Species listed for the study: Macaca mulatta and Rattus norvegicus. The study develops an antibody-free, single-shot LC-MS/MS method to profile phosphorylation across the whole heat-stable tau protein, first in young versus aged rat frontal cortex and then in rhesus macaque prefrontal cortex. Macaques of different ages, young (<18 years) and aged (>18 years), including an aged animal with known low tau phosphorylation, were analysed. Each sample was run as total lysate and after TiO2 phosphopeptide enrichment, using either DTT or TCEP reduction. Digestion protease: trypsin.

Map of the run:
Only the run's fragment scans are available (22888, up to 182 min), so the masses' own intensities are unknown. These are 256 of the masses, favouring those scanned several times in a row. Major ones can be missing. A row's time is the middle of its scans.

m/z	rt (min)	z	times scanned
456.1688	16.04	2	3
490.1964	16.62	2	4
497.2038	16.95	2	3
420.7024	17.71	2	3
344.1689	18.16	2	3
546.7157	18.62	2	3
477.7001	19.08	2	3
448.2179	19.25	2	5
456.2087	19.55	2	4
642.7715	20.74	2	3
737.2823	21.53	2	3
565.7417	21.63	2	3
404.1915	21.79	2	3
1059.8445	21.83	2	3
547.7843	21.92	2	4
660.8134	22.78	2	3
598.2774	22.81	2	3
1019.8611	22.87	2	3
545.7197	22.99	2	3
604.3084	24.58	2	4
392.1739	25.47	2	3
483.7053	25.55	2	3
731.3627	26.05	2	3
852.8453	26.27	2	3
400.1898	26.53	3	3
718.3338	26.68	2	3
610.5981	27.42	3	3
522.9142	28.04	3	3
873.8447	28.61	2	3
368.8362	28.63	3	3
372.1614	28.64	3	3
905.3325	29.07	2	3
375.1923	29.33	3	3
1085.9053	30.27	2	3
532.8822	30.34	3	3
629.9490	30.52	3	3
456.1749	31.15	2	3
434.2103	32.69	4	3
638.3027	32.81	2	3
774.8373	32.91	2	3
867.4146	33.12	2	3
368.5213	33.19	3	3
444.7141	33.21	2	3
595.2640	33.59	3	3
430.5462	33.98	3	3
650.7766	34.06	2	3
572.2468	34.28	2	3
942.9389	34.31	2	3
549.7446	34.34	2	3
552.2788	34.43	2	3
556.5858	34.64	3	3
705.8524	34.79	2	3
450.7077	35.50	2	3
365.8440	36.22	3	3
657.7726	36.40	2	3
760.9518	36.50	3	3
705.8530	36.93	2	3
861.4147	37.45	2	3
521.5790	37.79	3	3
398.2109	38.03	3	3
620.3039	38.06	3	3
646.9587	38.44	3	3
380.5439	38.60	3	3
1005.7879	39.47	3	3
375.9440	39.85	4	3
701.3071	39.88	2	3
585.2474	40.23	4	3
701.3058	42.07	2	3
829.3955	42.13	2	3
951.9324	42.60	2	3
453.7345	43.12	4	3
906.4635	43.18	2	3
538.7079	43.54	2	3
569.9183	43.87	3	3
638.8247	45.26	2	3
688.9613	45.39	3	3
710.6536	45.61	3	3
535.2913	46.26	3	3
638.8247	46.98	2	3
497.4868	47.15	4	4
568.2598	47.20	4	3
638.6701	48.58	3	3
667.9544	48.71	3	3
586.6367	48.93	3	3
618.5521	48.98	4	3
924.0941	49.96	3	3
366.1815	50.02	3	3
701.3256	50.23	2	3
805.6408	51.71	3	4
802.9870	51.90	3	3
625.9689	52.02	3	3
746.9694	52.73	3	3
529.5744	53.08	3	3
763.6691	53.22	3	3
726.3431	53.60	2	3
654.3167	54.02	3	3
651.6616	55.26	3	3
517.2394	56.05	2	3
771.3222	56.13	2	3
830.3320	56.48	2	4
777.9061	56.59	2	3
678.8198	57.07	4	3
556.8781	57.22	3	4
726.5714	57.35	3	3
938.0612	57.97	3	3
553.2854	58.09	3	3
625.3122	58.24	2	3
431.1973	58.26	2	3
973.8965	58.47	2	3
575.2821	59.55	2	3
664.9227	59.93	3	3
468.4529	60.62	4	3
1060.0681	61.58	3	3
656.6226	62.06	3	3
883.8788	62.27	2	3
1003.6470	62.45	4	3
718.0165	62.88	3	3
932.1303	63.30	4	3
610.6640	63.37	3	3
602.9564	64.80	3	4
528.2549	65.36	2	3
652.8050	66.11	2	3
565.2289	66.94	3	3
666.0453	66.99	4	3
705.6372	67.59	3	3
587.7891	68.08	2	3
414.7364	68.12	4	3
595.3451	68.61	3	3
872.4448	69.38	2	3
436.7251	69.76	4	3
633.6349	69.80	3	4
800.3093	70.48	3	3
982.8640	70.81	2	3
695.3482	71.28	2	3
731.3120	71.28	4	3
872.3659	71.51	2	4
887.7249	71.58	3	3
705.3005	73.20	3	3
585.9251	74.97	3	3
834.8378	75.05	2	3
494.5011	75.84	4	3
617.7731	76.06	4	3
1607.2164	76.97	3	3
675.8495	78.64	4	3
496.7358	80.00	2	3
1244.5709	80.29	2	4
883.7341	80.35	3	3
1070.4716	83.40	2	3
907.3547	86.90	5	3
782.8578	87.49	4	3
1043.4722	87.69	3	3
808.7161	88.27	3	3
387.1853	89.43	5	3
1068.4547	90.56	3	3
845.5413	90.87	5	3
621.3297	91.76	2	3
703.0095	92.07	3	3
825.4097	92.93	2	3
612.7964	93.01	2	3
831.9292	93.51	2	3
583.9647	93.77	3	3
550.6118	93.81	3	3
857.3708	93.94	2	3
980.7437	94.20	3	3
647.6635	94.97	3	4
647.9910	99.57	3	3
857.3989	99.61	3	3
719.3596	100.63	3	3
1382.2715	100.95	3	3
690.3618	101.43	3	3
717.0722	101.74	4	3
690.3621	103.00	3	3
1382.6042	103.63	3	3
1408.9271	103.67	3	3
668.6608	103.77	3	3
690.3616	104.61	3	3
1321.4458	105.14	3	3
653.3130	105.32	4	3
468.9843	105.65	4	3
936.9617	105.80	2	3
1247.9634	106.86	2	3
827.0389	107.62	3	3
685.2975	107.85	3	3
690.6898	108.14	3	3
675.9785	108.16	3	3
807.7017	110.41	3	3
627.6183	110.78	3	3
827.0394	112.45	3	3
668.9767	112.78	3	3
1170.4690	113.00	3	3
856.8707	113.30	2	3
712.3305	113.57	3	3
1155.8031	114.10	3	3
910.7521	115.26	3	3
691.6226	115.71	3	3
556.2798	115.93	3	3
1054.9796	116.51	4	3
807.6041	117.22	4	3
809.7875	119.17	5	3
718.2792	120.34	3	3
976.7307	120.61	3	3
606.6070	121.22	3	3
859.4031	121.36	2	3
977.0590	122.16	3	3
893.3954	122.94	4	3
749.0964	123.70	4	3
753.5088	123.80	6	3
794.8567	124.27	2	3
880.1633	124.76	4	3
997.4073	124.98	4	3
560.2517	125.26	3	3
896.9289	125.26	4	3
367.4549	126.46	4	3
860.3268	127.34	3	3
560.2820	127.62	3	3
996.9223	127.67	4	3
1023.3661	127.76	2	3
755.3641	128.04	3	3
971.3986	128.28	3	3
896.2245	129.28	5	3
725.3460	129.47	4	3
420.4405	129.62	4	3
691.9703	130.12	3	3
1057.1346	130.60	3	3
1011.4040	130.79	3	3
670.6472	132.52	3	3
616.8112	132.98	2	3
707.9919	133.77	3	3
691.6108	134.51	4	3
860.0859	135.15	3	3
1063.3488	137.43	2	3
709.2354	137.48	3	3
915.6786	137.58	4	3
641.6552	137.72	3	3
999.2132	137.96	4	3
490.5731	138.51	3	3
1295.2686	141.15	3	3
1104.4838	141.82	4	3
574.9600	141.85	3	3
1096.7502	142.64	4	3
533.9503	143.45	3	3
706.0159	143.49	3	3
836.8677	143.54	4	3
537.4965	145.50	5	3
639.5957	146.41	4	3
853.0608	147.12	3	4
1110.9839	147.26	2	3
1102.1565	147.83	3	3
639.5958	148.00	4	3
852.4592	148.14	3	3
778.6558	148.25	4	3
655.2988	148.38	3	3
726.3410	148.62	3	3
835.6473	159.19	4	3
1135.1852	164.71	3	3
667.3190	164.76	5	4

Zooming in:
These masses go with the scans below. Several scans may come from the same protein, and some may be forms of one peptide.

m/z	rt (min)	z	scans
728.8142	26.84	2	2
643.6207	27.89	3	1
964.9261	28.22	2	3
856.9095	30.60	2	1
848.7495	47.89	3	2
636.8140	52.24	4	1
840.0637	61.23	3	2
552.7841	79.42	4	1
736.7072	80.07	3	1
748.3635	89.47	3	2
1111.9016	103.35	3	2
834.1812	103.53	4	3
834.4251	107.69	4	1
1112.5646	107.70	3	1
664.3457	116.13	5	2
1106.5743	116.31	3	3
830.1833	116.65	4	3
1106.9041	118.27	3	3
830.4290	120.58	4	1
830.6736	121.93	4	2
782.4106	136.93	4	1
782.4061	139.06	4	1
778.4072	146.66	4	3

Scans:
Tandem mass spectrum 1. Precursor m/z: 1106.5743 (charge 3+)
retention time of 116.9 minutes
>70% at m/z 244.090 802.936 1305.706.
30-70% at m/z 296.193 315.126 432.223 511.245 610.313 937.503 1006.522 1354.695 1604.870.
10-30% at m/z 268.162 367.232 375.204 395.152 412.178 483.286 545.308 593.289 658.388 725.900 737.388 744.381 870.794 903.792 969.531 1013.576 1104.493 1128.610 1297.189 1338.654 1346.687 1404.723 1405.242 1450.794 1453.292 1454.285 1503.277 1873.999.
First choice: DQAPVVPGSLKGQS(+79.97)PTAPGPPKDQGAVLLGPMK
Match probability: 75%
Alternative assignments: DQAPVVPGS(+79.97)LKGQSPTAPGPPKDQGAVLLGPMK, probability 15%
The doubt is over which residue is modified.
Source protein: Microtubule-associated protein 6 (Map6, Q63560, Rattus norvegicus)
Fragment assignments for the leading candidate: {"b2": 244.090, "int(APV)": 268.162, "int(PVV)": 296.193, "b3": 315.126, "int(APVV)": 367.232, "y3": 375.204, "b4-NH3": 395.152, "b4": 412.178, "y4": 432.223, "int(PGSLK)": 483.286, "b5": 511.245, "y5": 545.308, "b6-NH3": 593.289, "b6": 610.313, "y6": 658.388, "y14(2+)": 725.900, "y16(2+)": 802.936, "y19(2+)": 937.503, "y10": 1013.576, "b14-H3PO4": 1346.687, "y14": 1450.794, "y30-H3PO4(2+)": 1453.292, "y16": 1604.870, "y19": 1873.999}

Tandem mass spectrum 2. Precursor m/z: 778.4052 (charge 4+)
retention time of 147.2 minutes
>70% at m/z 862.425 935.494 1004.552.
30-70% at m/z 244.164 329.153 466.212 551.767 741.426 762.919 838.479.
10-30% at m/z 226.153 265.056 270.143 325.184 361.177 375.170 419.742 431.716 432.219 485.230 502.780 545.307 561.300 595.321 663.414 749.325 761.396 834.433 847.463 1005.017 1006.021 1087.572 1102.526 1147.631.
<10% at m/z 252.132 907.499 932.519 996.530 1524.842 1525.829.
First choice: RGDHPWIPKPVQIPATSQPS(+79.97)PPVLGMPK
Match probability: 90%
Source protein: Microtubule-associated protein 6 (Map6, Q63560, Rattus norvegicus)
Fragment assignments: {"y2-H2O": 226.153, "y2": 244.164, "int(PAT-H2O)": 252.132, "int(PS(+79.97))": 265.056, "int(PAT)": 270.143, "int(PVQ)": 325.184, "b3": 329.153, "b6(2+)": 375.170, "y8(2+)": 419.742, "b7(2+)": 431.716, "y4": 432.219, "b4": 466.212, "int(PATSQ)": 485.230, "y10-H3PO4(2+)": 502.780, "y5": 545.307, "y10(2+)": 551.767, "int(PPVLGM)": 595.321, "int(PKPVQI)": 663.414, "y7": 741.426, "b13(2+)": 762.919, "a7": 834.433, "y8": 838.479, "b7": 862.425, "y9-H3PO4": 907.499, "y10-H3PO4": 1004.552, "b9": 1087.572, "y10": 1102.526, "b13": 1524.842}

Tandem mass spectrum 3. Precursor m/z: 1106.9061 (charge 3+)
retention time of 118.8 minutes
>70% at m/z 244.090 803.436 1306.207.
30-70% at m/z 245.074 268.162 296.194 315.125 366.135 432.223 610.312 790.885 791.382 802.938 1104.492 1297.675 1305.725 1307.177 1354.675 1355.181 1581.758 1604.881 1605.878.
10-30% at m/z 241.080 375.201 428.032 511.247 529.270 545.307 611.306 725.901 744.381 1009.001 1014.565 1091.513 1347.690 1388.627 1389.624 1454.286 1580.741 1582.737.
First choice: DQAPVVPGSLKGQS(+79.97)PTAPGPPKDQGAVLLGPMK via the M+1 peak
Match probability: 60%
Alternative assignments: DQAPVVPGS(+79.97)LKGQSPTAPGPPKDQGAVLLGPMK via the M+1 peak, probability 15%; DQAPVVPGS(+79.97)LKGQ(+0.98)SPTAPGPPKDQGAVLLGPMK, probability 10%; none of these, probability 15%
Source protein: Microtubule-associated protein 6 (Map6, Q63560, Rattus norvegicus)
Fragment assignments for the leading candidate: {"b2": 244.090, "int(APV)": 268.162, "int(PVV)": 296.194, "b3": 315.125, "y3": 375.201, "y4": 432.223, "b5": 511.247, "y5": 545.307, "b6": 610.312, "y14(2+)": 725.901, "y16(2+)": 802.938, "y16(2+) 13C": 803.436, "y27(2+)": 1354.675, "y27(2+) 13C": 1355.181, "y16": 1604.881, "y16 13C": 1605.878}

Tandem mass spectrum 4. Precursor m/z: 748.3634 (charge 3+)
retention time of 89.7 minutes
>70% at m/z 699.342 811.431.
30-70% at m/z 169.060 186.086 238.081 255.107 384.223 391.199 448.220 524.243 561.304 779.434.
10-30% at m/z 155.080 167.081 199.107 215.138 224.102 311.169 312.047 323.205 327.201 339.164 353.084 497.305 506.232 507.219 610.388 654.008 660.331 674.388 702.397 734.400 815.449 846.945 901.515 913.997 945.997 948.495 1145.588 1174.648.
First choice: GQS(+79.97)PTAPGPPKDQ(+0.98)GAVLLGPM(+15.99)K
Match probability: 90%
Source protein: Microtubule-associated protein 6 (Map6, Q63560, Rattus norvegicus)
Fragment assignments: {"int(PG)": 155.080, "b2-NH3": 169.060, "b2": 186.086, "int(PT)": 199.107, "b3-H3PO4": 255.107, "int(PPK)": 323.205, "y3-CH4SO": 327.201, "b3": 353.084, "y4-CH4SO": 384.223, "y3": 391.199, "y4": 448.220, "y5-CH4SO": 497.305, "b6-H3PO4": 524.243, "y5": 561.304, "y6-CH4SO": 610.388, "y6": 674.388, "y14-CH4SO(2+)": 702.397, "y14(2+)": 734.400, "y16-CH4SO(2+)": 779.434, "y16(2+)": 811.431, "y17(2+)": 846.945, "y9": 901.515, "y19-CH4SO(2+)": 913.997, "y19(2+)": 945.997, "y11": 1145.588}

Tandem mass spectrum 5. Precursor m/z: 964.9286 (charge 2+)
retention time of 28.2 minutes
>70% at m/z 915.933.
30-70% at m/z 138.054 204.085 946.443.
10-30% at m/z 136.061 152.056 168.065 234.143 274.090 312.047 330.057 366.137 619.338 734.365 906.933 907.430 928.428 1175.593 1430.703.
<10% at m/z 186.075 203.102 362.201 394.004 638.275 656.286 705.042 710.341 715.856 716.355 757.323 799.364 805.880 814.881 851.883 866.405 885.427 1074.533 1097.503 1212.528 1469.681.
First choice: TTES(+79.97)PSATKPDDKEQSK
Match probability: 98%
Source protein: Microtubule-associated protein 6 (Map6, Q63560, Rattus norvegicus)
Fragment assignments: {"b2": 203.102, "y2": 234.143, "y3": 362.201, "y5": 619.338, "b7-H3PO4": 656.286, "y13(2+)": 715.856, "y6-H2O": 716.355, "y6": 734.365, "y15-H3PO4(2+)": 814.881, "b9-H3PO4": 885.427, "precursor-H3PO4(2+)": 915.933, "y8-H2O": 928.428, "y8": 946.443, "y9": 1074.533, "b11-H3PO4": 1097.503, "y10": 1175.593, "b12-H3PO4": 1212.528, "y13": 1430.703}

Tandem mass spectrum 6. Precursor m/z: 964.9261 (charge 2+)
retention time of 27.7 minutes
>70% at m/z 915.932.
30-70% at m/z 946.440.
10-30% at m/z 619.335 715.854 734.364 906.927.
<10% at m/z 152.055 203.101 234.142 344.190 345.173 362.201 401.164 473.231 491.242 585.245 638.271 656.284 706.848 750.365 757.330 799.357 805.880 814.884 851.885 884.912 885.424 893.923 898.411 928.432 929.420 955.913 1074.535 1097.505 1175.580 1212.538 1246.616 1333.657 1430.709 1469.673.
The same precursor as scan 5. Shared peaks include scan 5's y3, y5, y6, y8, y9, y10, y13 and y13(2+).
First choice: TTES(+79.97)PSATKPDDKEQSK
Match probability: 99%
Source protein: Microtubule-associated protein 6 (Map6, Q63560, Rattus norvegicus)
Fragment assignments: {"b2": 203.101, "y2": 234.142, "y3-H2O": 344.190, "y3-NH3": 345.173, "y3": 362.201, "b4-H3PO4": 401.164, "y4-H2O": 473.231, "y4": 491.242, "b6-H3PO4": 585.245, "y5": 619.335, "b7-H3PO4": 656.284, "y13-H2O(2+)": 706.848, "y13(2+)": 715.854, "y6": 734.364, "y14-H3PO4(2+)": 750.365, "b8-H3PO4": 757.330, "y14(2+)": 799.357, "y15-H3PO4(2+)": 814.884, "b9-H3PO4": 885.424, "precursor-H3PO4(2+)": 915.932, "y8-H2O": 928.432, "y8-NH3": 929.420, "y8": 946.440, "precursor-H2O(2+)": 955.913, "y9": 1074.535, "b11-H3PO4": 1097.505, "y10": 1175.580, "b12-H3PO4": 1212.538, "y11": 1246.616, "y12": 1333.657, "y13": 1430.709, "b14-H3PO4": 1469.673}

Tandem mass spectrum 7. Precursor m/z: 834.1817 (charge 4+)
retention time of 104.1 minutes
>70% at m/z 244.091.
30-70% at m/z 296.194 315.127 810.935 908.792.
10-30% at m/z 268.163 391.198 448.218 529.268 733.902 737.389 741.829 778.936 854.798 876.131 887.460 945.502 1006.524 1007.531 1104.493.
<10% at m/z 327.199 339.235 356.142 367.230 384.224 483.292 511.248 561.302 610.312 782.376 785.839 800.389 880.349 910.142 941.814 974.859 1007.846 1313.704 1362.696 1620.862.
Compared with scan 4, this peptide measures about 1090.63 Da heavier. Shared peaks include that scan's y3, y4 and y5.
First choice: DQAPVVPGSLKGQS(+79.97)PTAPGPPKDQGAVLLGPM(+15.99)K
Match probability: 75%
Alternative assignments: DQAPVVPGS(+79.97)LKGQSPTAPGPPKDQGAVLLGPM(+15.99)K, probability 15%
The doubt is over which residue is modified.
Source protein: Microtubule-associated protein 6 (Map6, Q63560, Rattus norvegicus)
Fragment assignments for the leading candidate: {"b2": 244.091, "int(APV)": 268.163, "int(PVV)": 296.194, "b3": 315.127, "y3-CH4SO": 327.199, "int(APVV)": 367.230, "y3": 391.198, "y4": 448.218, "b5": 511.248, "y5": 561.302, "b6": 610.312, "y14(2+)": 733.902, "y16-CH4SO(2+)": 778.936, "y16(2+)": 810.935, "y27(3+)": 908.792, "y28(3+)": 941.814, "y19(2+)": 945.502, "y27-H3PO4(2+)": 1313.704, "y27(2+)": 1362.696, "y16": 1620.862}

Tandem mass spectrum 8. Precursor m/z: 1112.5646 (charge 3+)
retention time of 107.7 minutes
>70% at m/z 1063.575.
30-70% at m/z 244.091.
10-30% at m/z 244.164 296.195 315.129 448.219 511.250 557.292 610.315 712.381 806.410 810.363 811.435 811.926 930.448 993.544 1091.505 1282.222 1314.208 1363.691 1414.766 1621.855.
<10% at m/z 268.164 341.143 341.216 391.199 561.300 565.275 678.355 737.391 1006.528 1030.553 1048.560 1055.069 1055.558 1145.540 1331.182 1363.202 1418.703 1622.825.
First choice: DQAPVVPGSLKGQSPT(+79.97)APGPPKDQ(+0.98)GAVLLGPM(+15.99)K via the M+1 peak
Match probability: 90%
Source protein: Microtubule-associated protein 6 (Map6, Q63560, Rattus norvegicus)
Fragment assignments: {"b2": 244.091, "int(APV)": 268.164, "int(PVV)": 296.195, "b3": 315.129, "int(GAVL)": 341.216, "y3": 391.199, "y4": 448.219, "b5": 511.250, "y5": 561.300, "b6": 610.315, "y16(2+)": 811.435, "y10": 1030.553, "y27-H3PO4(2+)": 1314.208, "y16": 1621.855}

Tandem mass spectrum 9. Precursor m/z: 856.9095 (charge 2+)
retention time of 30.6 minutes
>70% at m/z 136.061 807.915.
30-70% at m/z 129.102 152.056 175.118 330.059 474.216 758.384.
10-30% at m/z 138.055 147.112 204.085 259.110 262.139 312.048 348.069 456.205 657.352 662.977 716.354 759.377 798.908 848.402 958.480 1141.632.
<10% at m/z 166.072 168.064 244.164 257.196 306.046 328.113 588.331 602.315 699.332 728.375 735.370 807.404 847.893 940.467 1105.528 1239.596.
First choice: KKTTES(+79.97)PSATKPDDK
Match probability: 98%
Source protein: Microtubule-associated protein 6 (Map6, Q63560, Rattus norvegicus)
Fragment assignments: {"y1-H2O": 129.102, "y1": 147.112, "b2": 257.196, "y2": 262.139, "int(PDD)": 328.113, "y4-H2O": 456.205, "y4": 474.216, "b5": 588.331, "y5": 602.315, "b6-H3PO4": 657.352, "precursor-H3PO4(2+)": 807.915, "precursor-H2O(2+)": 847.893, "precursor-NH3(2+)": 848.402, "y9-H2O": 940.467, "y9": 958.480, "b11-H3PO4": 1141.632, "b11": 1239.596}

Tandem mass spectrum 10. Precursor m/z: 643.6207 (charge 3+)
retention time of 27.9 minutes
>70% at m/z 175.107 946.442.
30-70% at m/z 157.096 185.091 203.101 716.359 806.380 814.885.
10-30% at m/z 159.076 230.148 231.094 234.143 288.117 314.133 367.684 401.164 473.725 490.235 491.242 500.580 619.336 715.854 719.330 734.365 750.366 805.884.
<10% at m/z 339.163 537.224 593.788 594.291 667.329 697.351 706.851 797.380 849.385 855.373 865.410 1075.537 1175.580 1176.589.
The same neutral mass as scan 5, at another charge and at about the same time. Shared peaks include scan 5's b2, y2, y5, y6, y8, y10 and y13(2+).
First choice: TTES(+79.97)PSATKPDDKEQSK
Match probability: 98%
Source protein: Microtubule-associated protein 6 (Map6, Q63560, Rattus norvegicus)
Fragment assignments: {"int(SA)": 159.076, "a2": 175.107, "b2-H2O": 185.091, "b2": 203.101, "int(TK)": 230.148, "int(TE)": 231.094, "y2": 234.143, "b3-H2O": 314.133, "y6(2+)": 367.684, "b4-H3PO4": 401.164, "y8(2+)": 473.725, "y4": 491.242, "y5": 619.336, "y12(2+)": 667.329, "y13-H2O(2+)": 706.851, "y13(2+)": 715.854, "y6-H2O": 716.359, "y6": 734.365, "y14-H3PO4(2+)": 750.366, "y15-H3PO4(2+)": 814.885, "y7": 849.385, "y16-H3PO4(2+)": 865.410, "y8": 946.442, "y10": 1175.580, "y10 13C": 1176.589}

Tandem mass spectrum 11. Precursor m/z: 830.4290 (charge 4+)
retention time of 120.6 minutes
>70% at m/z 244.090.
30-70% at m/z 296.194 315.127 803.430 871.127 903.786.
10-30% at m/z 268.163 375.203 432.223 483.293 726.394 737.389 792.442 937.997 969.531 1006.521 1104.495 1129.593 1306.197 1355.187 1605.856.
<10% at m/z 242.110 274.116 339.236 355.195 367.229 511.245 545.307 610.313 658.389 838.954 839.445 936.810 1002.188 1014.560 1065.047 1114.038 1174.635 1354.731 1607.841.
First choice: DQAPVVPGS(+79.97)LKGQSPTAPGPPKDQ(+0.98)GAVLLGPMK
Match probability: 90%
Source protein: Microtubule-associated protein 6 (Map6, Q63560, Rattus norvegicus)
Fragment assignments: {"b2": 244.090, "int(APV)": 268.163, "int(PVV)": 296.194, "b3": 315.127, "int(APVV)": 367.229, "y3": 375.203, "y4": 432.223, "b5": 511.245, "y5": 545.307, "b6": 610.313, "y6": 658.389, "y14(2+)": 726.394, "y16(2+)": 803.430, "y17(2+)": 838.954, "y27(3+)": 903.786, "y28(3+)": 936.810, "y19(2+)": 937.997, "y30(3+)": 1002.188, "y10": 1014.560, "y22-H2O(2+)": 1065.047, "y11": 1129.593, "y27-H3PO4(2+)": 1306.197, "y13": 1354.731, "y27(2+)": 1355.187, "y16": 1605.856}

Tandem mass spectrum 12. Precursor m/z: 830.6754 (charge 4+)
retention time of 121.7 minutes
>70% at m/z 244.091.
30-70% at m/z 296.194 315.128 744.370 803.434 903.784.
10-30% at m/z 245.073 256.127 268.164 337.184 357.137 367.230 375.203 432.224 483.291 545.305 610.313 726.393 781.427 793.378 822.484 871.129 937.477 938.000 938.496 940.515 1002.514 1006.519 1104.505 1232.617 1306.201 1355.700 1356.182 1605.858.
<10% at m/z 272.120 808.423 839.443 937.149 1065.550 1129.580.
First choice: DQAPVVPGS(+79.97)LKGQSPTAPGPPKDQ(+0.98)GAVLLGPMK via the M+1 peak
Match probability: 90%
Source protein: Microtubule-associated protein 6 (Map6, Q63560, Rattus norvegicus)
Fragment assignments: {"b2": 244.091, "int(DQ(+0.98))": 245.073, "int(APV)": 268.164, "int(PVV)": 296.194, "b3": 315.128, "int(APVV)": 367.230, "y3": 375.203, "y4": 432.224, "y5": 545.305, "b6": 610.313, "y14(2+)": 726.393, "y16(2+)": 803.434, "b17-H3PO4(2+)": 808.423, "y27(3+)": 903.784, "y19(2+)": 938.000, "y19(2+) 13C": 938.496, "y22-NH3(2+)": 1065.550, "y11": 1129.580, "b26-H3PO4(2+)": 1232.617, "y27-H3PO4(2+)": 1306.201, "y16": 1605.858}

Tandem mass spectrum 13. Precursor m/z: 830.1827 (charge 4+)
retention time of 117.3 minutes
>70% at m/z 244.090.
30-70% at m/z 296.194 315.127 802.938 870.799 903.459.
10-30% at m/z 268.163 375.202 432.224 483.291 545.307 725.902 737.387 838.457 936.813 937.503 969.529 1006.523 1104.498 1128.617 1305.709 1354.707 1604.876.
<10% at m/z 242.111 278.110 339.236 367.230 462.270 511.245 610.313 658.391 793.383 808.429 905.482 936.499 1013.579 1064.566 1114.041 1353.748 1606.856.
Relative to scan 11, this peptide measures about 0.99 Da lighter. Recurring here: that scan's b2, b3, b5, b6, y3, y4, y5 and y6. Moved by the same mass, divided by the ion's charge: scan 11's y10 to 1013.579, y13 to 1353.748, y14(2+) to 725.902, y16 to 1604.876, y16(2+) to 802.938.
First choice: DQAPVVPGSLKGQS(+79.97)PTAPGPPKDQGAVLLGPMK
Match probability: 90%
Alternative assignments: DQAPVVPGS(+79.97)LKGQSPTAPGPPKDQGAVLLGPMK, probability 10%
The doubt is over which residue is modified.
Source protein: Microtubule-associated protein 6 (Map6, Q63560, Rattus norvegicus)
Fragment assignments for the leading candidate: {"int(PGS)": 242.111, "b2": 244.090, "int(APV)": 268.163, "int(PVV)": 296.194, "b3": 315.127, "int(APVV)": 367.230, "y3": 375.202, "y4": 432.224, "int(PGSLK)": 483.291, "b5": 511.245, "y5": 545.307, "b6": 610.313, "y6": 658.391, "y14(2+)": 725.902, "y16(2+)": 802.938, "b17-H3PO4(2+)": 808.429, "y17(2+)": 838.457, "y27(3+)": 903.459, "y19(2+)": 937.503, "y10": 1013.579, "y22-H3PO4(2+)": 1064.566, "y27-H3PO4(2+)": 1305.709, "y13": 1353.748, "y16": 1604.876}

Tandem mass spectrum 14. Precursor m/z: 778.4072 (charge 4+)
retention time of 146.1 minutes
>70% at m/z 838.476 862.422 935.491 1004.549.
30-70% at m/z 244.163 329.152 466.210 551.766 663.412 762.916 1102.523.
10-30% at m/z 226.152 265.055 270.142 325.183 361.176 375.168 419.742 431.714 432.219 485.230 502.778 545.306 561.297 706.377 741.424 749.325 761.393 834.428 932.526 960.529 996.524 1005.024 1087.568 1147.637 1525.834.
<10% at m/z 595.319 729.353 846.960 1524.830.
Same precursor as scan 2. Recurring here: scan 2's y2, y4, y5, y7, y8, y8(2+), y10 and y10(2+).
First choice: RGDHPWIPKPVQIPATSQPS(+79.97)PPVLGMPK
Match probability: 90%
Source protein: Microtubule-associated protein 6 (Map6, Q63560, Rattus norvegicus)
Fragment assignments: {"y2-H2O": 226.152, "y2": 244.163, "int(PS(+79.97))": 265.055, "int(PAT)": 270.142, "int(PVQ)": 325.183, "b3": 329.152, "y8(2+)": 419.742, "b7(2+)": 431.714, "y4": 432.219, "b4": 466.210, "int(PATSQ)": 485.230, "y10-H3PO4(2+)": 502.778, "y5": 545.306, "y10(2+)": 551.766, "int(PPVLGM)": 595.319, "int(PKPVQI)": 663.412, "b12(2+)": 706.377, "y7": 741.424, "b13(2+)": 762.916, "a7": 834.428, "y8": 838.476, "b15(2+)": 846.960, "b7": 862.422, "b18-NH3(2+)": 996.524, "y10-H3PO4": 1004.549, "b18(2+)": 1005.024, "b9": 1087.568, "y10": 1102.523, "b13": 1524.830, "b13 13C": 1525.834}

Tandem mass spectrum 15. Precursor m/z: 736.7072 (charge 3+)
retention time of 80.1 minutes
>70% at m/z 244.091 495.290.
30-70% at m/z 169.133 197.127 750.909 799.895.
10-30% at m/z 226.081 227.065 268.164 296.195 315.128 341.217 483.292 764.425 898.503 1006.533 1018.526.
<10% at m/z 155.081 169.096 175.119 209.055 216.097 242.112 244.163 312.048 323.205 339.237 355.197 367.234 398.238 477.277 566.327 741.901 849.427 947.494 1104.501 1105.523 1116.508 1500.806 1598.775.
Relative to scan 11, this peptide measures about 1110.59 Da lighter. The peaks in common include that scan's b2 and b3. Shifted by that mass, divided by the ion's charge: that scan's y27(2+) to 799.895 (y16(2+) here).
First choice: DQAPVVPGSLKGQS(+79.97)PTAPGPPK
Match probability: 99%
Source protein: Microtubule-associated protein 6 (Map6, Q63560, Rattus norvegicus)
Fragment assignments: {"int(PG)": 155.081, "int(AP)": 169.096, "int(PV-CO)": 169.133, "int(PV)": 197.127, "a2": 216.097, "b2-H2O": 226.081, "b2-NH3": 227.065, "int(PGS)": 242.112, "b2": 244.091, "y2": 244.163, "int(APV)": 268.164, "int(PVV)": 296.195, "b3": 315.128, "y3-H2O": 323.205, "y3": 341.217, "int(PGSL)": 355.197, "int(APVV)": 367.234, "y4": 398.238, "int(PGSLK)": 483.292, "y5": 495.290, "y6": 566.327, "y16-H3PO4(2+)": 750.909, "y8": 764.425, "y16(2+)": 799.895, "y17(2+)": 849.427, "y19-H3PO4(2+)": 898.503, "y19(2+)": 947.494, "y11-H3PO4": 1018.526, "y11": 1116.508, "y16-H3PO4": 1500.806, "y16": 1598.775}

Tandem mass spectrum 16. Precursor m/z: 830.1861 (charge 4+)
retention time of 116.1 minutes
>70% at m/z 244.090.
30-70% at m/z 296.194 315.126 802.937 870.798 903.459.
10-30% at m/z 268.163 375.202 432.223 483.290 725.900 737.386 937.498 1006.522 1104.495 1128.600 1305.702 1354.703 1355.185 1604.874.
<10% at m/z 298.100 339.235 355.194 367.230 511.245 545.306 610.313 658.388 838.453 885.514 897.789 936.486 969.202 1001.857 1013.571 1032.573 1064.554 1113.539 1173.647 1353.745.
Same precursor as scan 13. Recurring here: scan 13's y10, y13, y14(2+), y16, y16(2+), y17(2+), y19(2+) and y27(3+).
First choice: DQAPVVPGSLKGQS(+79.97)PTAPGPPKDQGAVLLGPMK
Match probability: 90%
Source protein: Microtubule-associated protein 6 (Map6, Q63560, Rattus norvegicus)
Fragment assignments: {"b2": 244.090, "int(APV)": 268.163, "int(PVV)": 296.194, "b3-NH3": 298.100, "b3": 315.126, "int(PGSL)": 355.194, "int(APVV)": 367.230, "y3": 375.202, "y4": 432.223, "int(PGSLK)": 483.290, "b5": 511.245, "y5": 545.306, "b6": 610.313, "y6": 658.388, "y14(2+)": 725.900, "y16(2+)": 802.937, "y17(2+)": 838.453, "y9": 885.514, "y27(3+)": 903.459, "y28(3+)": 936.486, "y19(2+)": 937.498, "y30(3+)": 1001.857, "y10": 1013.571, "y22-H3PO4(2+)": 1064.554, "y22(2+)": 1113.539, "y11": 1128.600, "y27-H3PO4(2+)": 1305.702, "y13": 1353.745, "y16": 1604.874}

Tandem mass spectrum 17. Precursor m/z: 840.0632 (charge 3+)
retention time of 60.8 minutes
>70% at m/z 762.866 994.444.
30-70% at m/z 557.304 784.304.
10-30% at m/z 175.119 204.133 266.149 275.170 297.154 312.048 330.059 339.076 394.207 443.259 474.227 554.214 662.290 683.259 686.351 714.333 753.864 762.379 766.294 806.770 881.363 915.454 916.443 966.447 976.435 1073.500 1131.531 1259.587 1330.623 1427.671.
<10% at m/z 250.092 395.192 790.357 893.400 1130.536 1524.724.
First choice: TEGHEETPLPPAQ(+0.98)SQTQEGGPAAGK
Match probability: 60%
Alternative assignments: TEGHEETPLPPAQSQ(+0.98)TQEGGPAAGK, probability 25%; TEGHEETPLPPAQSQTQ(+0.98)EGGPAAGK, probability 10%
The doubt is over which residue is modified.
Source protein: Microtubule-associated protein 6 (Map6, Q63560, Rattus norvegicus)
Fragment assignments for the leading candidate: {"y2": 204.133, "int(PPA)": 266.149, "y3": 275.170, "int(GPAA)": 297.154, "int(PPAQ(+0.98))": 395.192, "y5": 443.259, "b5": 554.214, "y7": 557.304, "b6": 683.259, "y8": 686.351, "y15(2+)": 714.333, "y16-H2O(2+)": 753.864, "y16(2+)": 762.866, "b7-H2O": 766.294, "b7": 784.304, "b8": 881.363, "y10": 915.454, "a9": 966.447, "b9-H2O": 976.435, "b9": 994.444, "b10-H2O": 1073.500, "y12": 1130.536, "b12": 1259.587, "y14": 1330.623, "y15": 1427.671, "y16": 1524.724}

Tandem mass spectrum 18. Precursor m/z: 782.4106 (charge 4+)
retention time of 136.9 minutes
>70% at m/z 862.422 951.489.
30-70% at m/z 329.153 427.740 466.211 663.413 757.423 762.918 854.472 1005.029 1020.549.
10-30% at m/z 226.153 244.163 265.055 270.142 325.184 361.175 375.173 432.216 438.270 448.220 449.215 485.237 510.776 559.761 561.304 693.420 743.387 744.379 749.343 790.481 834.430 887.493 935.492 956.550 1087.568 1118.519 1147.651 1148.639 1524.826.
Relative to scan 14, the neutral mass is about 16.01 Da heavier. Recurring here: scan 14's b3, b4, b7, b9, b13, b13(2+), b18(2+) and y2. Moved by the same mass, divided by the ion's charge: that scan's y7 to 757.423, y8 to 854.472, y8(2+) to 427.740, y10 to 1118.519, y10(2+) to 559.761.
First choice: RGDHPWIPKPVQIPATSQPS(+79.97)PPVLGM(+15.99)PK
Match probability: 90%
Source protein: Microtubule-associated protein 6 (Map6, Q63560, Rattus norvegicus)
Fragment assignments: {"y2-H2O": 226.153, "y2": 244.163, "int(PS(+79.97))": 265.055, "int(PAT)": 270.142, "int(PVQ)": 325.184, "b3": 329.153, "b6(2+)": 375.173, "y8(2+)": 427.740, "y4": 448.220, "b4": 466.211, "y10-H3PO4(2+)": 510.776, "y10(2+)": 559.761, "y5": 561.304, "int(PKPVQI)": 663.413, "y7-CH4SO": 693.420, "b6": 749.343, "y7": 757.423, "b13(2+)": 762.918, "a7": 834.430, "y8": 854.472, "b7": 862.422, "b18(2+)": 1005.029, "y10-H3PO4": 1020.549, "b9": 1087.568, "y10": 1118.519, "b13": 1524.826}

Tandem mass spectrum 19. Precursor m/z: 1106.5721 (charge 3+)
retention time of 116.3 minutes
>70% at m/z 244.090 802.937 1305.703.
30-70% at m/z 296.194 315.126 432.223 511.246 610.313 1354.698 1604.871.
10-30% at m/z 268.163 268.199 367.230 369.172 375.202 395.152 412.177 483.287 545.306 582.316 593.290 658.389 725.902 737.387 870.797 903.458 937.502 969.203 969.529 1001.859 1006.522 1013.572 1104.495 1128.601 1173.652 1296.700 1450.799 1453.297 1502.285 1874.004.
The same neutral mass as scan 13, at another charge. Recurring here: scan 13's y4, y5, y6, y10, y14(2+), y16, y16(2+) and y19(2+).
First choice: DQAPVVPGSLKGQS(+79.97)PTAPGPPKDQGAVLLGPMK
Match probability: 80%
Alternative assignments: DQAPVVPGS(+79.97)LKGQSPTAPGPPKDQGAVLLGPMK, probability 10%
The doubt is over which residue is modified.
Source protein: Microtubule-associated protein 6 (Map6, Q63560, Rattus norvegicus)
Fragment assignments for the leading candidate: {"b2": 244.090, "int(APV)": 268.163, "int(PVV)": 296.194, "b3": 315.126, "int(APVV)": 367.230, "y3": 375.202, "b4-NH3": 395.152, "b4": 412.177, "y4": 432.223, "int(PGSLK)": 483.287, "b5": 511.246, "y5": 545.306, "a6": 582.316, "b6-NH3": 593.290, "b6": 610.313, "y6": 658.389, "y14(2+)": 725.902, "y16(2+)": 802.937, "y19(2+)": 937.502, "y30(3+)": 1001.859, "y10": 1013.572, "y11": 1128.601, "y27-H3PO4(2+)": 1305.703, "y14": 1450.799, "y30-H3PO4(2+)": 1453.297, "y30(2+)": 1502.285, "y16": 1604.871, "y19": 1874.004}

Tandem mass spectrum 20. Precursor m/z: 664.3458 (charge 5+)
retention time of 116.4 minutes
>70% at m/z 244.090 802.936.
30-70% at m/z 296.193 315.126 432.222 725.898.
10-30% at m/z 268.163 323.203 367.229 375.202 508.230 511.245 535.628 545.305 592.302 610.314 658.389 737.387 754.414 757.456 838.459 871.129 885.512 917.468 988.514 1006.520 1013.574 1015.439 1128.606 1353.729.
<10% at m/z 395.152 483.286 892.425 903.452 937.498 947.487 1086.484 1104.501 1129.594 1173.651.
Same neutral mass as scan 13, at another charge. Shared peaks include scan 13's y6, y10, y13, y14(2+), y16(2+), y17(2+), y19(2+) and y27(3+).
First choice: DQAPVVPGSLKGQS(+79.97)PTAPGPPKDQGAVLLGPMK
Match probability: 85%
Alternative assignments: DQAPVVPGS(+79.97)LKGQSPTAPGPPKDQGAVLLGPMK, probability 15%
The doubt is over which residue is modified.
Source protein: Microtubule-associated protein 6 (Map6, Q63560, Rattus norvegicus)
Fragment assignments for the leading candidate: {"b2": 244.090, "int(APV)": 268.163, "int(PVV)": 296.193, "b3": 315.126, "int(PPK)": 323.203, "int(APVV)": 367.229, "y3": 375.202, "b4-NH3": 395.152, "y4": 432.222, "int(PGSLK)": 483.286, "b5": 511.245, "y16(3+)": 535.628, "y5": 545.305, "b6-H2O": 592.302, "b6": 610.314, "y6": 658.389, "y14(2+)": 725.898, "y15(2+)": 754.414, "y7": 757.456, "y16(2+)": 802.936, "y17(2+)": 838.459, "y9": 885.512, "y27(3+)": 903.452, "y19(2+)": 937.498, "y10": 1013.574, "y11": 1128.606, "y13": 1353.729}

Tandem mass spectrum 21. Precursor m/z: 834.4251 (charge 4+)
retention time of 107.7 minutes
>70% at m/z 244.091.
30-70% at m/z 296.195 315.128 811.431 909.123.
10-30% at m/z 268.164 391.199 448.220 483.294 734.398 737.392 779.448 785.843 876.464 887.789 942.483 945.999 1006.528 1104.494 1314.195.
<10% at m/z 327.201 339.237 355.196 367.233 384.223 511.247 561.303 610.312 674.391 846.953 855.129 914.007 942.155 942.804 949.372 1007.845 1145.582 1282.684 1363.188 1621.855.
Compared with scan 11, the neutral mass is about 15.98 Da heavier. Shared peaks include scan 11's b2, b3, b5 and b6. Shifted by that mass, divided by the ion's charge: scan 11's y5 to 561.303, y11 to 1145.582, y14(2+) to 734.398, y16 to 1621.855, y16(2+) to 811.431.
First choice: DQAPVVPGS(+79.97)LKGQSPTAPGPPKDQ(+0.98)GAVLLGPM(+15.99)K
Match probability: 90%
Source protein: Microtubule-associated protein 6 (Map6, Q63560, Rattus norvegicus)
Fragment assignments: {"b2": 244.091, "int(APV)": 268.164, "int(PVV)": 296.195, "b3": 315.128, "y3-CH4SO": 327.201, "int(APVV)": 367.233, "y4-CH4SO": 384.223, "y3": 391.199, "y4": 448.220, "b5": 511.247, "y5": 561.303, "b6": 610.312, "y6": 674.391, "y14(2+)": 734.398, "y16(2+)": 811.431, "y17(2+)": 846.953, "y27(3+)": 909.123, "y28(3+)": 942.155, "y28(3+) 13C": 942.483, "y19(2+)": 945.999, "y11": 1145.582, "y27-H3PO4(2+)": 1314.195, "y27(2+)": 1363.188, "y16": 1621.855}

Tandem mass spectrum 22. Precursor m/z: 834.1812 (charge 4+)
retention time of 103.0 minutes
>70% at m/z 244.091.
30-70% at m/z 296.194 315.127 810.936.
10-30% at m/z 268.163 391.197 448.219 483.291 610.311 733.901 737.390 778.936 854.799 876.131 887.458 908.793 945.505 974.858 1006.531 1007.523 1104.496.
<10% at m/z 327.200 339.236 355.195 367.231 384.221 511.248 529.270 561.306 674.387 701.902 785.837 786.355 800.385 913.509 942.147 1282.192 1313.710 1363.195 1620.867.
Relative to scan 21, the neutral mass is about 0.98 Da lighter. Shared peaks include scan 21's b2, b3, b5, b6, y3, y4, y5 and y6. Shifted by that mass, divided by the ion's charge: scan 21's y14(2+) to 733.901, y16 to 1620.867, y16(2+) to 810.936, y19(2+) to 945.505, y27(3+) to 908.793.
First choice: DQAPVVPGSLKGQS(+79.97)PTAPGPPKDQGAVLLGPM(+15.99)K
Match probability: 75%
Alternative assignments: DQAPVVPGS(+79.97)LKGQSPTAPGPPKDQGAVLLGPM(+15.99)K, probability 15%
The doubt is over which residue is modified.
Source protein: Microtubule-associated protein 6 (Map6, Q63560, Rattus norvegicus)
Fragment assignments for the leading candidate: {"b2": 244.091, "int(APV)": 268.163, "int(PVV)": 296.194, "b3": 315.127, "y3-CH4SO": 327.200, "int(PGSL)": 355.195, "int(APVV)": 367.231, "y4-CH4SO": 384.221, "y3": 391.197, "y4": 448.219, "int(PGSLK)": 483.291, "b5": 511.248, "y5": 561.306, "b6": 610.311, "y6": 674.387, "y14-CH4SO(2+)": 701.902, "y14(2+)": 733.901, "y16-CH4SO(2+)": 778.936, "y16(2+)": 810.936, "y27(3+)": 908.793, "y19-CH4SO(2+)": 913.509, "y19(2+)": 945.505, "y27-H3PO4(2+)": 1313.710, "y16": 1620.867}

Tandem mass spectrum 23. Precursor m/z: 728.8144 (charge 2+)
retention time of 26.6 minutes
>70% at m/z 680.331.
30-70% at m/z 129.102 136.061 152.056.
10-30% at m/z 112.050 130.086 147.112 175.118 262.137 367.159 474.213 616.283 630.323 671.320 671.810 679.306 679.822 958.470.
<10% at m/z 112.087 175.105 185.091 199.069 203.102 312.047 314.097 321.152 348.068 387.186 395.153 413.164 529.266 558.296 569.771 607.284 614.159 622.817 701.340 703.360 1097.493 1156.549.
Against scan 9, the neutral mass is about 256.19 Da lighter. The peaks in common include scan 9's y1, y2, y4 and y9.
First choice: TTES(+79.97)PSATKPDDK
Match probability: 95%
Source protein: Microtubule-associated protein 6 (Map6, Q63560, Rattus norvegicus)
Fragment assignments: {"y1-H2O": 129.102, "y1-NH3": 130.086, "y1": 147.112, "a2": 175.105, "b2-H2O": 185.091, "b2": 203.102, "y2": 262.137, "y4": 474.213, "precursor-H3PO4(2+)": 679.822, "y6": 703.360, "y9": 958.470, "b11-H3PO4": 1097.493, "y11-H3PO4": 1156.549}

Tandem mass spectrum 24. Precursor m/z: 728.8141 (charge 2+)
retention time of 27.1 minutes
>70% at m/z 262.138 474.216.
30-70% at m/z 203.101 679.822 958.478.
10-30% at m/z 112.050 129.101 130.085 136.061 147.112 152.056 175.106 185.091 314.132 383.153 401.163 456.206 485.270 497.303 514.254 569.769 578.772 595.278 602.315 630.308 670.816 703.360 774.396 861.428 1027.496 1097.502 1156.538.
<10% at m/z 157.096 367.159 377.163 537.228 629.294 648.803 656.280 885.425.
The same precursor as scan 23. The peaks in common include that scan's b2, y1, y2, y4, y6 and y9.
First choice: TTES(+79.97)PSATKPDDK
Match probability: 99%
Source protein: Microtubule-associated protein 6 (Map6, Q63560, Rattus norvegicus)
Fragment assignments: {"y1-H2O": 129.101, "y1-NH3": 130.085, "y1": 147.112, "a2": 175.106, "b2-H2O": 185.091, "b2": 203.101, "y2": 262.138, "b3-H2O": 314.132, "y3": 377.163, "b4-H3PO4": 401.163, "y4-H2O": 456.206, "y4": 474.216, "int(PSATK)": 485.270, "y10-H3PO4(2+)": 514.254, "y11-H3PO4(2+)": 578.772, "y5": 602.315, "y12-H3PO4(2+)": 629.294, "b7-H3PO4": 656.280, "precursor-H3PO4(2+)": 679.822, "y6": 703.360, "y7": 774.396, "y8": 861.428, "b9-H3PO4": 885.425, "y9": 958.478, "y10-H3PO4": 1027.496, "b11-H3PO4": 1097.502, "y11-H3PO4": 1156.538}

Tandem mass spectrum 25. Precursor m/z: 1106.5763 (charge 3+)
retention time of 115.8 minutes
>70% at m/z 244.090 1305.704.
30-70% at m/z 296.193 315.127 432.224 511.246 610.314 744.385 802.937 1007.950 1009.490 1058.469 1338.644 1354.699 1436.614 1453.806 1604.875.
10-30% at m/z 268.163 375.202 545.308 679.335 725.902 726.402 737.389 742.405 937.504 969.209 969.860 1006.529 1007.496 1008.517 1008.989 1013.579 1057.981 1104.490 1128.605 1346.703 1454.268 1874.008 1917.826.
Same neutral mass as scan 13, in a different charge state, but 2 min earlier. Recurring here: scan 13's y3, y4, y5, y10, y14(2+), y16, y16(2+) and y19(2+).
First choice: DQAPVVPGSLKGQS(+79.97)PTAPGPPKDQGAVLLGPMK
Match probability: 65%
Alternative assignments: DQAPVVPGS(+79.97)LKGQSPTAPGPPKDQGAVLLGPMK, probability 25%
The doubt is over which residue is modified.
Source protein: Microtubule-associated protein 6 (Map6, Q63560, Rattus norvegicus)
Fragment assignments for the leading candidate: {"b2": 244.090, "int(APV)": 268.163, "int(PVV)": 296.193, "b3": 315.127, "y3": 375.202, "y4": 432.224, "b5": 511.246, "y5": 545.308, "b6": 610.314, "y14(2+)": 725.902, "y14(2+) 13C": 726.402, "y16(2+)": 802.937, "y19(2+)": 937.504, "y10": 1013.579, "y11": 1128.605, "y27-H3PO4(2+)": 1305.704, "b14-H3PO4": 1346.703, "y16": 1604.875, "y19": 1874.008}

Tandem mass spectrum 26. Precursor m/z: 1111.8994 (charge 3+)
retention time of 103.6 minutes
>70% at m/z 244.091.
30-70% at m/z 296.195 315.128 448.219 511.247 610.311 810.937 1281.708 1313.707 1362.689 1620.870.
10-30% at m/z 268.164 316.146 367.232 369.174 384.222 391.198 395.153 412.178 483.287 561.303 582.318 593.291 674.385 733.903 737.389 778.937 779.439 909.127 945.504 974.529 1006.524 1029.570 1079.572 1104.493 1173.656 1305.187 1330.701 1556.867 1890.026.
Relative to scan 21, the neutral mass is about 0.99 Da lighter. Recurring here: scan 21's b2, b3, b5, b6, y3, y4, y5 and y6. Moved by the same mass, divided by the ion's charge: scan 21's y14(2+) to 733.903, y16 to 1620.870, y16(2+) to 810.937, y19(2+) to 945.504, y27(2+) to 1362.689.
First choice: DQAPVVPGSLKGQS(+79.97)PTAPGPPKDQGAVLLGPM(+15.99)K
Match probability: 75%
Alternative assignments: DQAPVVPGS(+79.97)LKGQSPTAPGPPKDQGAVLLGPM(+15.99)K, probability 15%
The doubt is over which residue is modified.
Source protein: Microtubule-associated protein 6 (Map6, Q63560, Rattus norvegicus)
Fragment assignments for the leading candidate: {"b2": 244.091, "int(APV)": 268.164, "int(PVV)": 296.195, "b3": 315.128, "int(APVV)": 367.232, "y4-CH4SO": 384.222, "y3": 391.198, "b4-NH3": 395.153, "b4": 412.178, "y4": 448.219, "int(PGSLK)": 483.287, "b5": 511.247, "y5": 561.303, "a6": 582.318, "b6-NH3": 593.291, "b6": 610.311, "y6": 674.385, "y14(2+)": 733.903, "y16-CH4SO(2+)": 778.937, "y16-CH4SO(2+) 13C": 779.439, "y16(2+)": 810.937, "y19(2+)": 945.504, "y10": 1029.570, "y27-H3PO4(2+)": 1313.707, "y27(2+)": 1362.689, "y16-CH4SO": 1556.867, "y16": 1620.870}

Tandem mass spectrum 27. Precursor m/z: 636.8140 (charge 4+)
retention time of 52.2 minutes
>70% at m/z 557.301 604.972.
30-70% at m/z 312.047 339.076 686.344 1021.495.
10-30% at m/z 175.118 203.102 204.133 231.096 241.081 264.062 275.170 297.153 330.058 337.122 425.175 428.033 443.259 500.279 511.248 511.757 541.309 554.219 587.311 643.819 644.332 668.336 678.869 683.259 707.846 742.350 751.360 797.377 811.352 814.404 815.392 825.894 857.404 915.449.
First choice: TEGHEEKPLPPAQSQTQEGGPAAGK
Match probability: 99%
Source protein: Microtubule-associated protein 6 (Map6, Q63560, Rattus norvegicus)
Fragment assignments: {"a2": 203.102, "y2": 204.133, "b2": 231.096, "y3": 275.170, "int(PAQ)": 297.153, "b4": 425.175, "y5": 443.259, "y6": 500.279, "b9(2+)": 511.248, "b5": 554.219, "y7": 557.301, "b12(2+)": 643.819, "y8-H2O": 668.336, "b6": 683.259, "y8": 686.344, "b13(2+)": 707.846, "b14(2+)": 751.360, "y9-NH3": 797.377, "b7": 811.352, "y9": 814.404, "b15(2+)": 815.392, "b16-NH3(2+)": 857.404, "y10": 915.449, "b9": 1021.495}

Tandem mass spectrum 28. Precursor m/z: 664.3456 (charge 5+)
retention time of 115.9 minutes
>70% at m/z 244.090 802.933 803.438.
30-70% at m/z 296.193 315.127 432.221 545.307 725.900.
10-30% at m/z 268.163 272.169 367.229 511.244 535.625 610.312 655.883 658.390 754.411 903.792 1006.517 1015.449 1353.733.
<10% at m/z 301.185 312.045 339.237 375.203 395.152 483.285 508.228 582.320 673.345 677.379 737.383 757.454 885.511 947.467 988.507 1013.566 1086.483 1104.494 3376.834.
Same precursor as scan 20. Shared peaks include scan 20's y7, y9, y10, y13, y14(2+), y15(2+), y16(2+) and y16(3+).
First choice: DQAPVVPGSLKGQS(+79.97)PTAPGPPKDQGAVLLGPMK
Match probability: 75%
Alternative assignments: DQAPVVPGS(+79.97)LKGQSPTAPGPPKDQGAVLLGPMK, probability 10%; DQAPVVPGSLKGQSPT(+79.97)APGPPKDQGAVLLGPMK, probability 5%
The doubt is over which residue is modified.
Source protein: Microtubule-associated protein 6 (Map6, Q63560, Rattus norvegicus)
Fragment assignments for the leading candidate: {"b2": 244.090, "int(APV)": 268.163, "int(PVV)": 296.193, "b3": 315.127, "int(APVV)": 367.229, "y3": 375.203, "b4-NH3": 395.152, "y4": 432.221, "int(PGSLK)": 483.285, "b5": 511.244, "y16(3+)": 535.625, "y5": 545.307, "a6": 582.320, "b6": 610.312, "y6": 658.390, "y13(2+)": 677.379, "y14(2+)": 725.900, "y15(2+)": 754.411, "y7": 757.454, "y16(2+)": 802.933, "y16(2+) 13C": 803.438, "y9": 885.511, "b10-NH3": 947.467, "y10": 1013.566, "y13": 1353.733}

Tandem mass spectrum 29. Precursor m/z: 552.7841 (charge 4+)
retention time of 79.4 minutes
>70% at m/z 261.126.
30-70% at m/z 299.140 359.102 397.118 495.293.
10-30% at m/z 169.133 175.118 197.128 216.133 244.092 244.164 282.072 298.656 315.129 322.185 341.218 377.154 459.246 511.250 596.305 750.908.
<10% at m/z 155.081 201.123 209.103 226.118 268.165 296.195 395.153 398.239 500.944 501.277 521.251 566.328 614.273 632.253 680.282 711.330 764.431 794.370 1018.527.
Same neutral mass as scan 15, in a different charge state. Recurring here: that scan's b2, b3, y2, y3, y4, y5, y6 and y8.
First choice: DQAPVVPGSLKGQS(+79.97)PTAPGPPK
Match probability: 90%
Alternative assignments: DQAPVVPGS(+79.97)LKGQSPTAPGPPK, probability 10%
The doubt is over which residue is modified.
Source protein: Microtubule-associated protein 6 (Map6, Q63560, Rattus norvegicus)
Fragment assignments for the leading candidate: {"int(APG)": 226.118, "b2": 244.092, "y2": 244.164, "int(APV)": 268.165, "int(PVV)": 296.195, "b3": 315.129, "y3": 341.218, "b4-NH3": 395.153, "y4": 398.239, "y5": 495.293, "b5": 511.250, "y6": 566.328, "y16-H3PO4(2+)": 750.908, "y8": 764.431, "y11-H3PO4": 1018.527}

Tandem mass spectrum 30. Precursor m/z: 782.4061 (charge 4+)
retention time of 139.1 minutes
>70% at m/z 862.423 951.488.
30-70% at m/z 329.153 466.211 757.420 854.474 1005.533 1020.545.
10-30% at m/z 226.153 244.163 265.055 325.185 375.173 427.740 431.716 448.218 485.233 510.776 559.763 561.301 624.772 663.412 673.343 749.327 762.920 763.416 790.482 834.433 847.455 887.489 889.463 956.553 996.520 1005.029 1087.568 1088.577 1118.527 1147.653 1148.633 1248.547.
Same precursor as scan 18, but 2 min later. Recurring here: scan 18's y2, y4, y5, y7, y8, y8(2+), y10 and y10(2+).
First choice: RGDHPWIPKPVQIPATSQPS(+79.97)PPVLGM(+15.99)PK
Match probability: 90%
Source protein: Microtubule-associated protein 6 (Map6, Q63560, Rattus norvegicus)
Fragment assignments: {"y2-H2O": 226.153, "y2": 244.163, "int(PS(+79.97))": 265.055, "int(PVQ)": 325.185, "b3": 329.153, "b6(2+)": 375.173, "y8(2+)": 427.740, "b7(2+)": 431.716, "y4": 448.218, "b4": 466.211, "int(PATSQ)": 485.233, "y10-H3PO4(2+)": 510.776, "y10(2+)": 559.763, "y5": 561.301, "int(PKPVQI)": 663.412, "y7": 757.420, "b13(2+)": 762.920, "b13(2+) 13C": 763.416, "a7": 834.433, "y8": 854.474, "b7": 862.423, "b18-NH3(2+)": 996.520, "b18(2+)": 1005.029, "b18(2+) 13C": 1005.533, "y10-H3PO4": 1020.545, "b9": 1087.568, "b9 13C": 1088.577, "y10": 1118.527}

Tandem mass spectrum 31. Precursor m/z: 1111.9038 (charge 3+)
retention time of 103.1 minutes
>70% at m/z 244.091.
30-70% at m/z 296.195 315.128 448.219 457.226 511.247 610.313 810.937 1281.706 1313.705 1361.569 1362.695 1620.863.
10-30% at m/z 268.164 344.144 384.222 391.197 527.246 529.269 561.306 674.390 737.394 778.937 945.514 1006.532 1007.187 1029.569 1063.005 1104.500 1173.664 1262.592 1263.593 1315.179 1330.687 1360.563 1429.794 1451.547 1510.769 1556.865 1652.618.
Compared with scan 21, the neutral mass is about 0.98 Da lighter. Shared peaks include scan 21's b2, b3, b5, b6, y3, y4, y5 and y6. Shifted by that mass, divided by the ion's charge: scan 21's y16 to 1620.863, y16(2+) to 810.937, y19(2+) to 945.514, y27(2+) to 1362.695.
First choice: DQAPVVPGSLKGQS(+79.97)PTAPGPPKDQGAVLLGPM(+15.99)K
Match probability: 70%
Alternative assignments: DQAPVVPGS(+79.97)LKGQSPTAPGPPKDQGAVLLGPM(+15.99)K, probability 15%
The doubt is over which residue is modified.
Source protein: Microtubule-associated protein 6 (Map6, Q63560, Rattus norvegicus)
Fragment assignments for the leading candidate: {"b2": 244.091, "int(APV)": 268.164, "int(PVV)": 296.195, "b3": 315.128, "y4-CH4SO": 384.222, "y3": 391.197, "y4": 448.219, "b5": 511.247, "y5": 561.306, "b6": 610.313, "y6": 674.390, "y16-CH4SO(2+)": 778.937, "y16(2+)": 810.937, "y19(2+)": 945.514, "y30(3+)": 1007.187, "y10": 1029.569, "y27-H3PO4(2+)": 1313.705, "y27-CH4SO(2+)": 1330.687, "y27(2+)": 1362.695, "y16-CH4SO": 1556.865, "y16": 1620.863}

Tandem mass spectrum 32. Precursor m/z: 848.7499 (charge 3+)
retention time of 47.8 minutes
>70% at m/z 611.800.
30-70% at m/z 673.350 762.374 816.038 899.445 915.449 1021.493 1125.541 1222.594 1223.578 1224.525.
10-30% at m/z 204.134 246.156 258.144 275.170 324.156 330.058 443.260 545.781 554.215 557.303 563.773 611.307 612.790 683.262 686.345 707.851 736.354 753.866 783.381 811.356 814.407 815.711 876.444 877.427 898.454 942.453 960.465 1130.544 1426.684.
The same neutral mass as scan 27, in a different charge state, but 4 min earlier. The peaks in common include that scan's b13(2+), y2, y3, y5, y7, y8, y9 and y10.
First choice: TEGHEEKPLPPAQSQTQEGGPAAGK
Match probability: 99%
Source protein: Microtubule-associated protein 6 (Map6, Q63560, Rattus norvegicus)
Fragment assignments: {"y2": 204.134, "y3-NH3": 258.144, "y3": 275.170, "y5": 443.260, "b5": 554.215, "y7": 557.303, "b6": 683.262, "y8": 686.345, "b13(2+)": 707.851, "y16-NH3(2+)": 753.866, "y16(2+)": 762.374, "b7": 811.356, "y9": 814.407, "y10": 915.449, "b9": 1021.493, "y12": 1130.544, "y15": 1426.684}

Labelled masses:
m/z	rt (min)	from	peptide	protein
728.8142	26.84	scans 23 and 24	TTES(+79.97)PSATKPDDK	Map6
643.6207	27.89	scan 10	TTES(+79.97)PSATKPDDKEQSK	Map6
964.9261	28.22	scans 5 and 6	TTES(+79.97)PSATKPDDKEQSK	Map6
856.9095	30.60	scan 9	KKTTES(+79.97)PSATKPDDK	Map6
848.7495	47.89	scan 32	TEGHEEKPLPPAQSQTQEGGPAAGK	Map6
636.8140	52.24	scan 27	TEGHEEKPLPPAQSQTQEGGPAAGK	Map6
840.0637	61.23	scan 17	TEGHEETPLPPAQ(+0.98)SQTQEGGPAAGK (site uncertain)	Map6
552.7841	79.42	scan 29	DQAPVVPGSLKGQS(+79.97)PTAPGPPK (site uncertain)	Map6
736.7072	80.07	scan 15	DQAPVVPGSLKGQS(+79.97)PTAPGPPK	Map6
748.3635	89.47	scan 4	GQS(+79.97)PTAPGPPKDQ(+0.98)GAVLLGPM(+15.99)K	Map6
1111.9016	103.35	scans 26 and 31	DQAPVVPGSLKGQS(+79.97)PTAPGPPKDQGAVLLGPM(+15.99)K (site uncertain)	Map6
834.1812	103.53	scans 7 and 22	DQAPVVPGSLKGQS(+79.97)PTAPGPPKDQGAVLLGPM(+15.99)K (site uncertain)	Map6
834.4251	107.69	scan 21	DQAPVVPGS(+79.97)LKGQSPTAPGPPKDQ(+0.98)GAVLLGPM(+15.99)K	Map6
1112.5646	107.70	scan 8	DQAPVVPGSLKGQSPT(+79.97)APGPPKDQ(+0.98)GAVLLGPM(+15.99)K via the M+1 peak	Map6
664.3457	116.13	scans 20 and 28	DQAPVVPGSLKGQS(+79.97)PTAPGPPKDQGAVLLGPMK (site uncertain)	Map6
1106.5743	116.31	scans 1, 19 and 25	DQAPVVPGSLKGQS(+79.97)PTAPGPPKDQGAVLLGPMK (site uncertain)	Map6
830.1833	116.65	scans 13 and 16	DQAPVVPGSLKGQS(+79.97)PTAPGPPKDQGAVLLGPMK (site uncertain)	Map6
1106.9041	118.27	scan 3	DQAPVVPGSLKGQS(+79.97)PTAPGPPKDQGAVLLGPMK via the M+1 peak (modification uncertain)	Map6
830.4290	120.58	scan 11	DQAPVVPGS(+79.97)LKGQSPTAPGPPKDQ(+0.98)GAVLLGPMK	Map6
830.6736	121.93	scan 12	DQAPVVPGS(+79.97)LKGQSPTAPGPPKDQ(+0.98)GAVLLGPMK via the M+1 peak	Map6
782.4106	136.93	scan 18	RGDHPWIPKPVQIPATSQPS(+79.97)PPVLGM(+15.99)PK	Map6
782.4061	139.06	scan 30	RGDHPWIPKPVQIPATSQPS(+79.97)PPVLGM(+15.99)PK	Map6
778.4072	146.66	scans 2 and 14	RGDHPWIPKPVQIPATSQPS(+79.97)PPVLGMPK	Map6

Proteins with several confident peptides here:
- Scans 1, 2, 3, 4, 5, 6, 7, 8, 9, 10, 11, 12, 13, 14, 15, 16, 17, 18, 19, 20, 21, 22, 23, 24, 25, 26, 27, 28, 29, 30, 31 and 32: 9 peptides of Microtubule-associated protein 6 (Map6, Q63560, Rattus norvegicus). These scans cover residues 166-193, 248-272, 340-364, 585-603 and 668-700 of its 952 residues.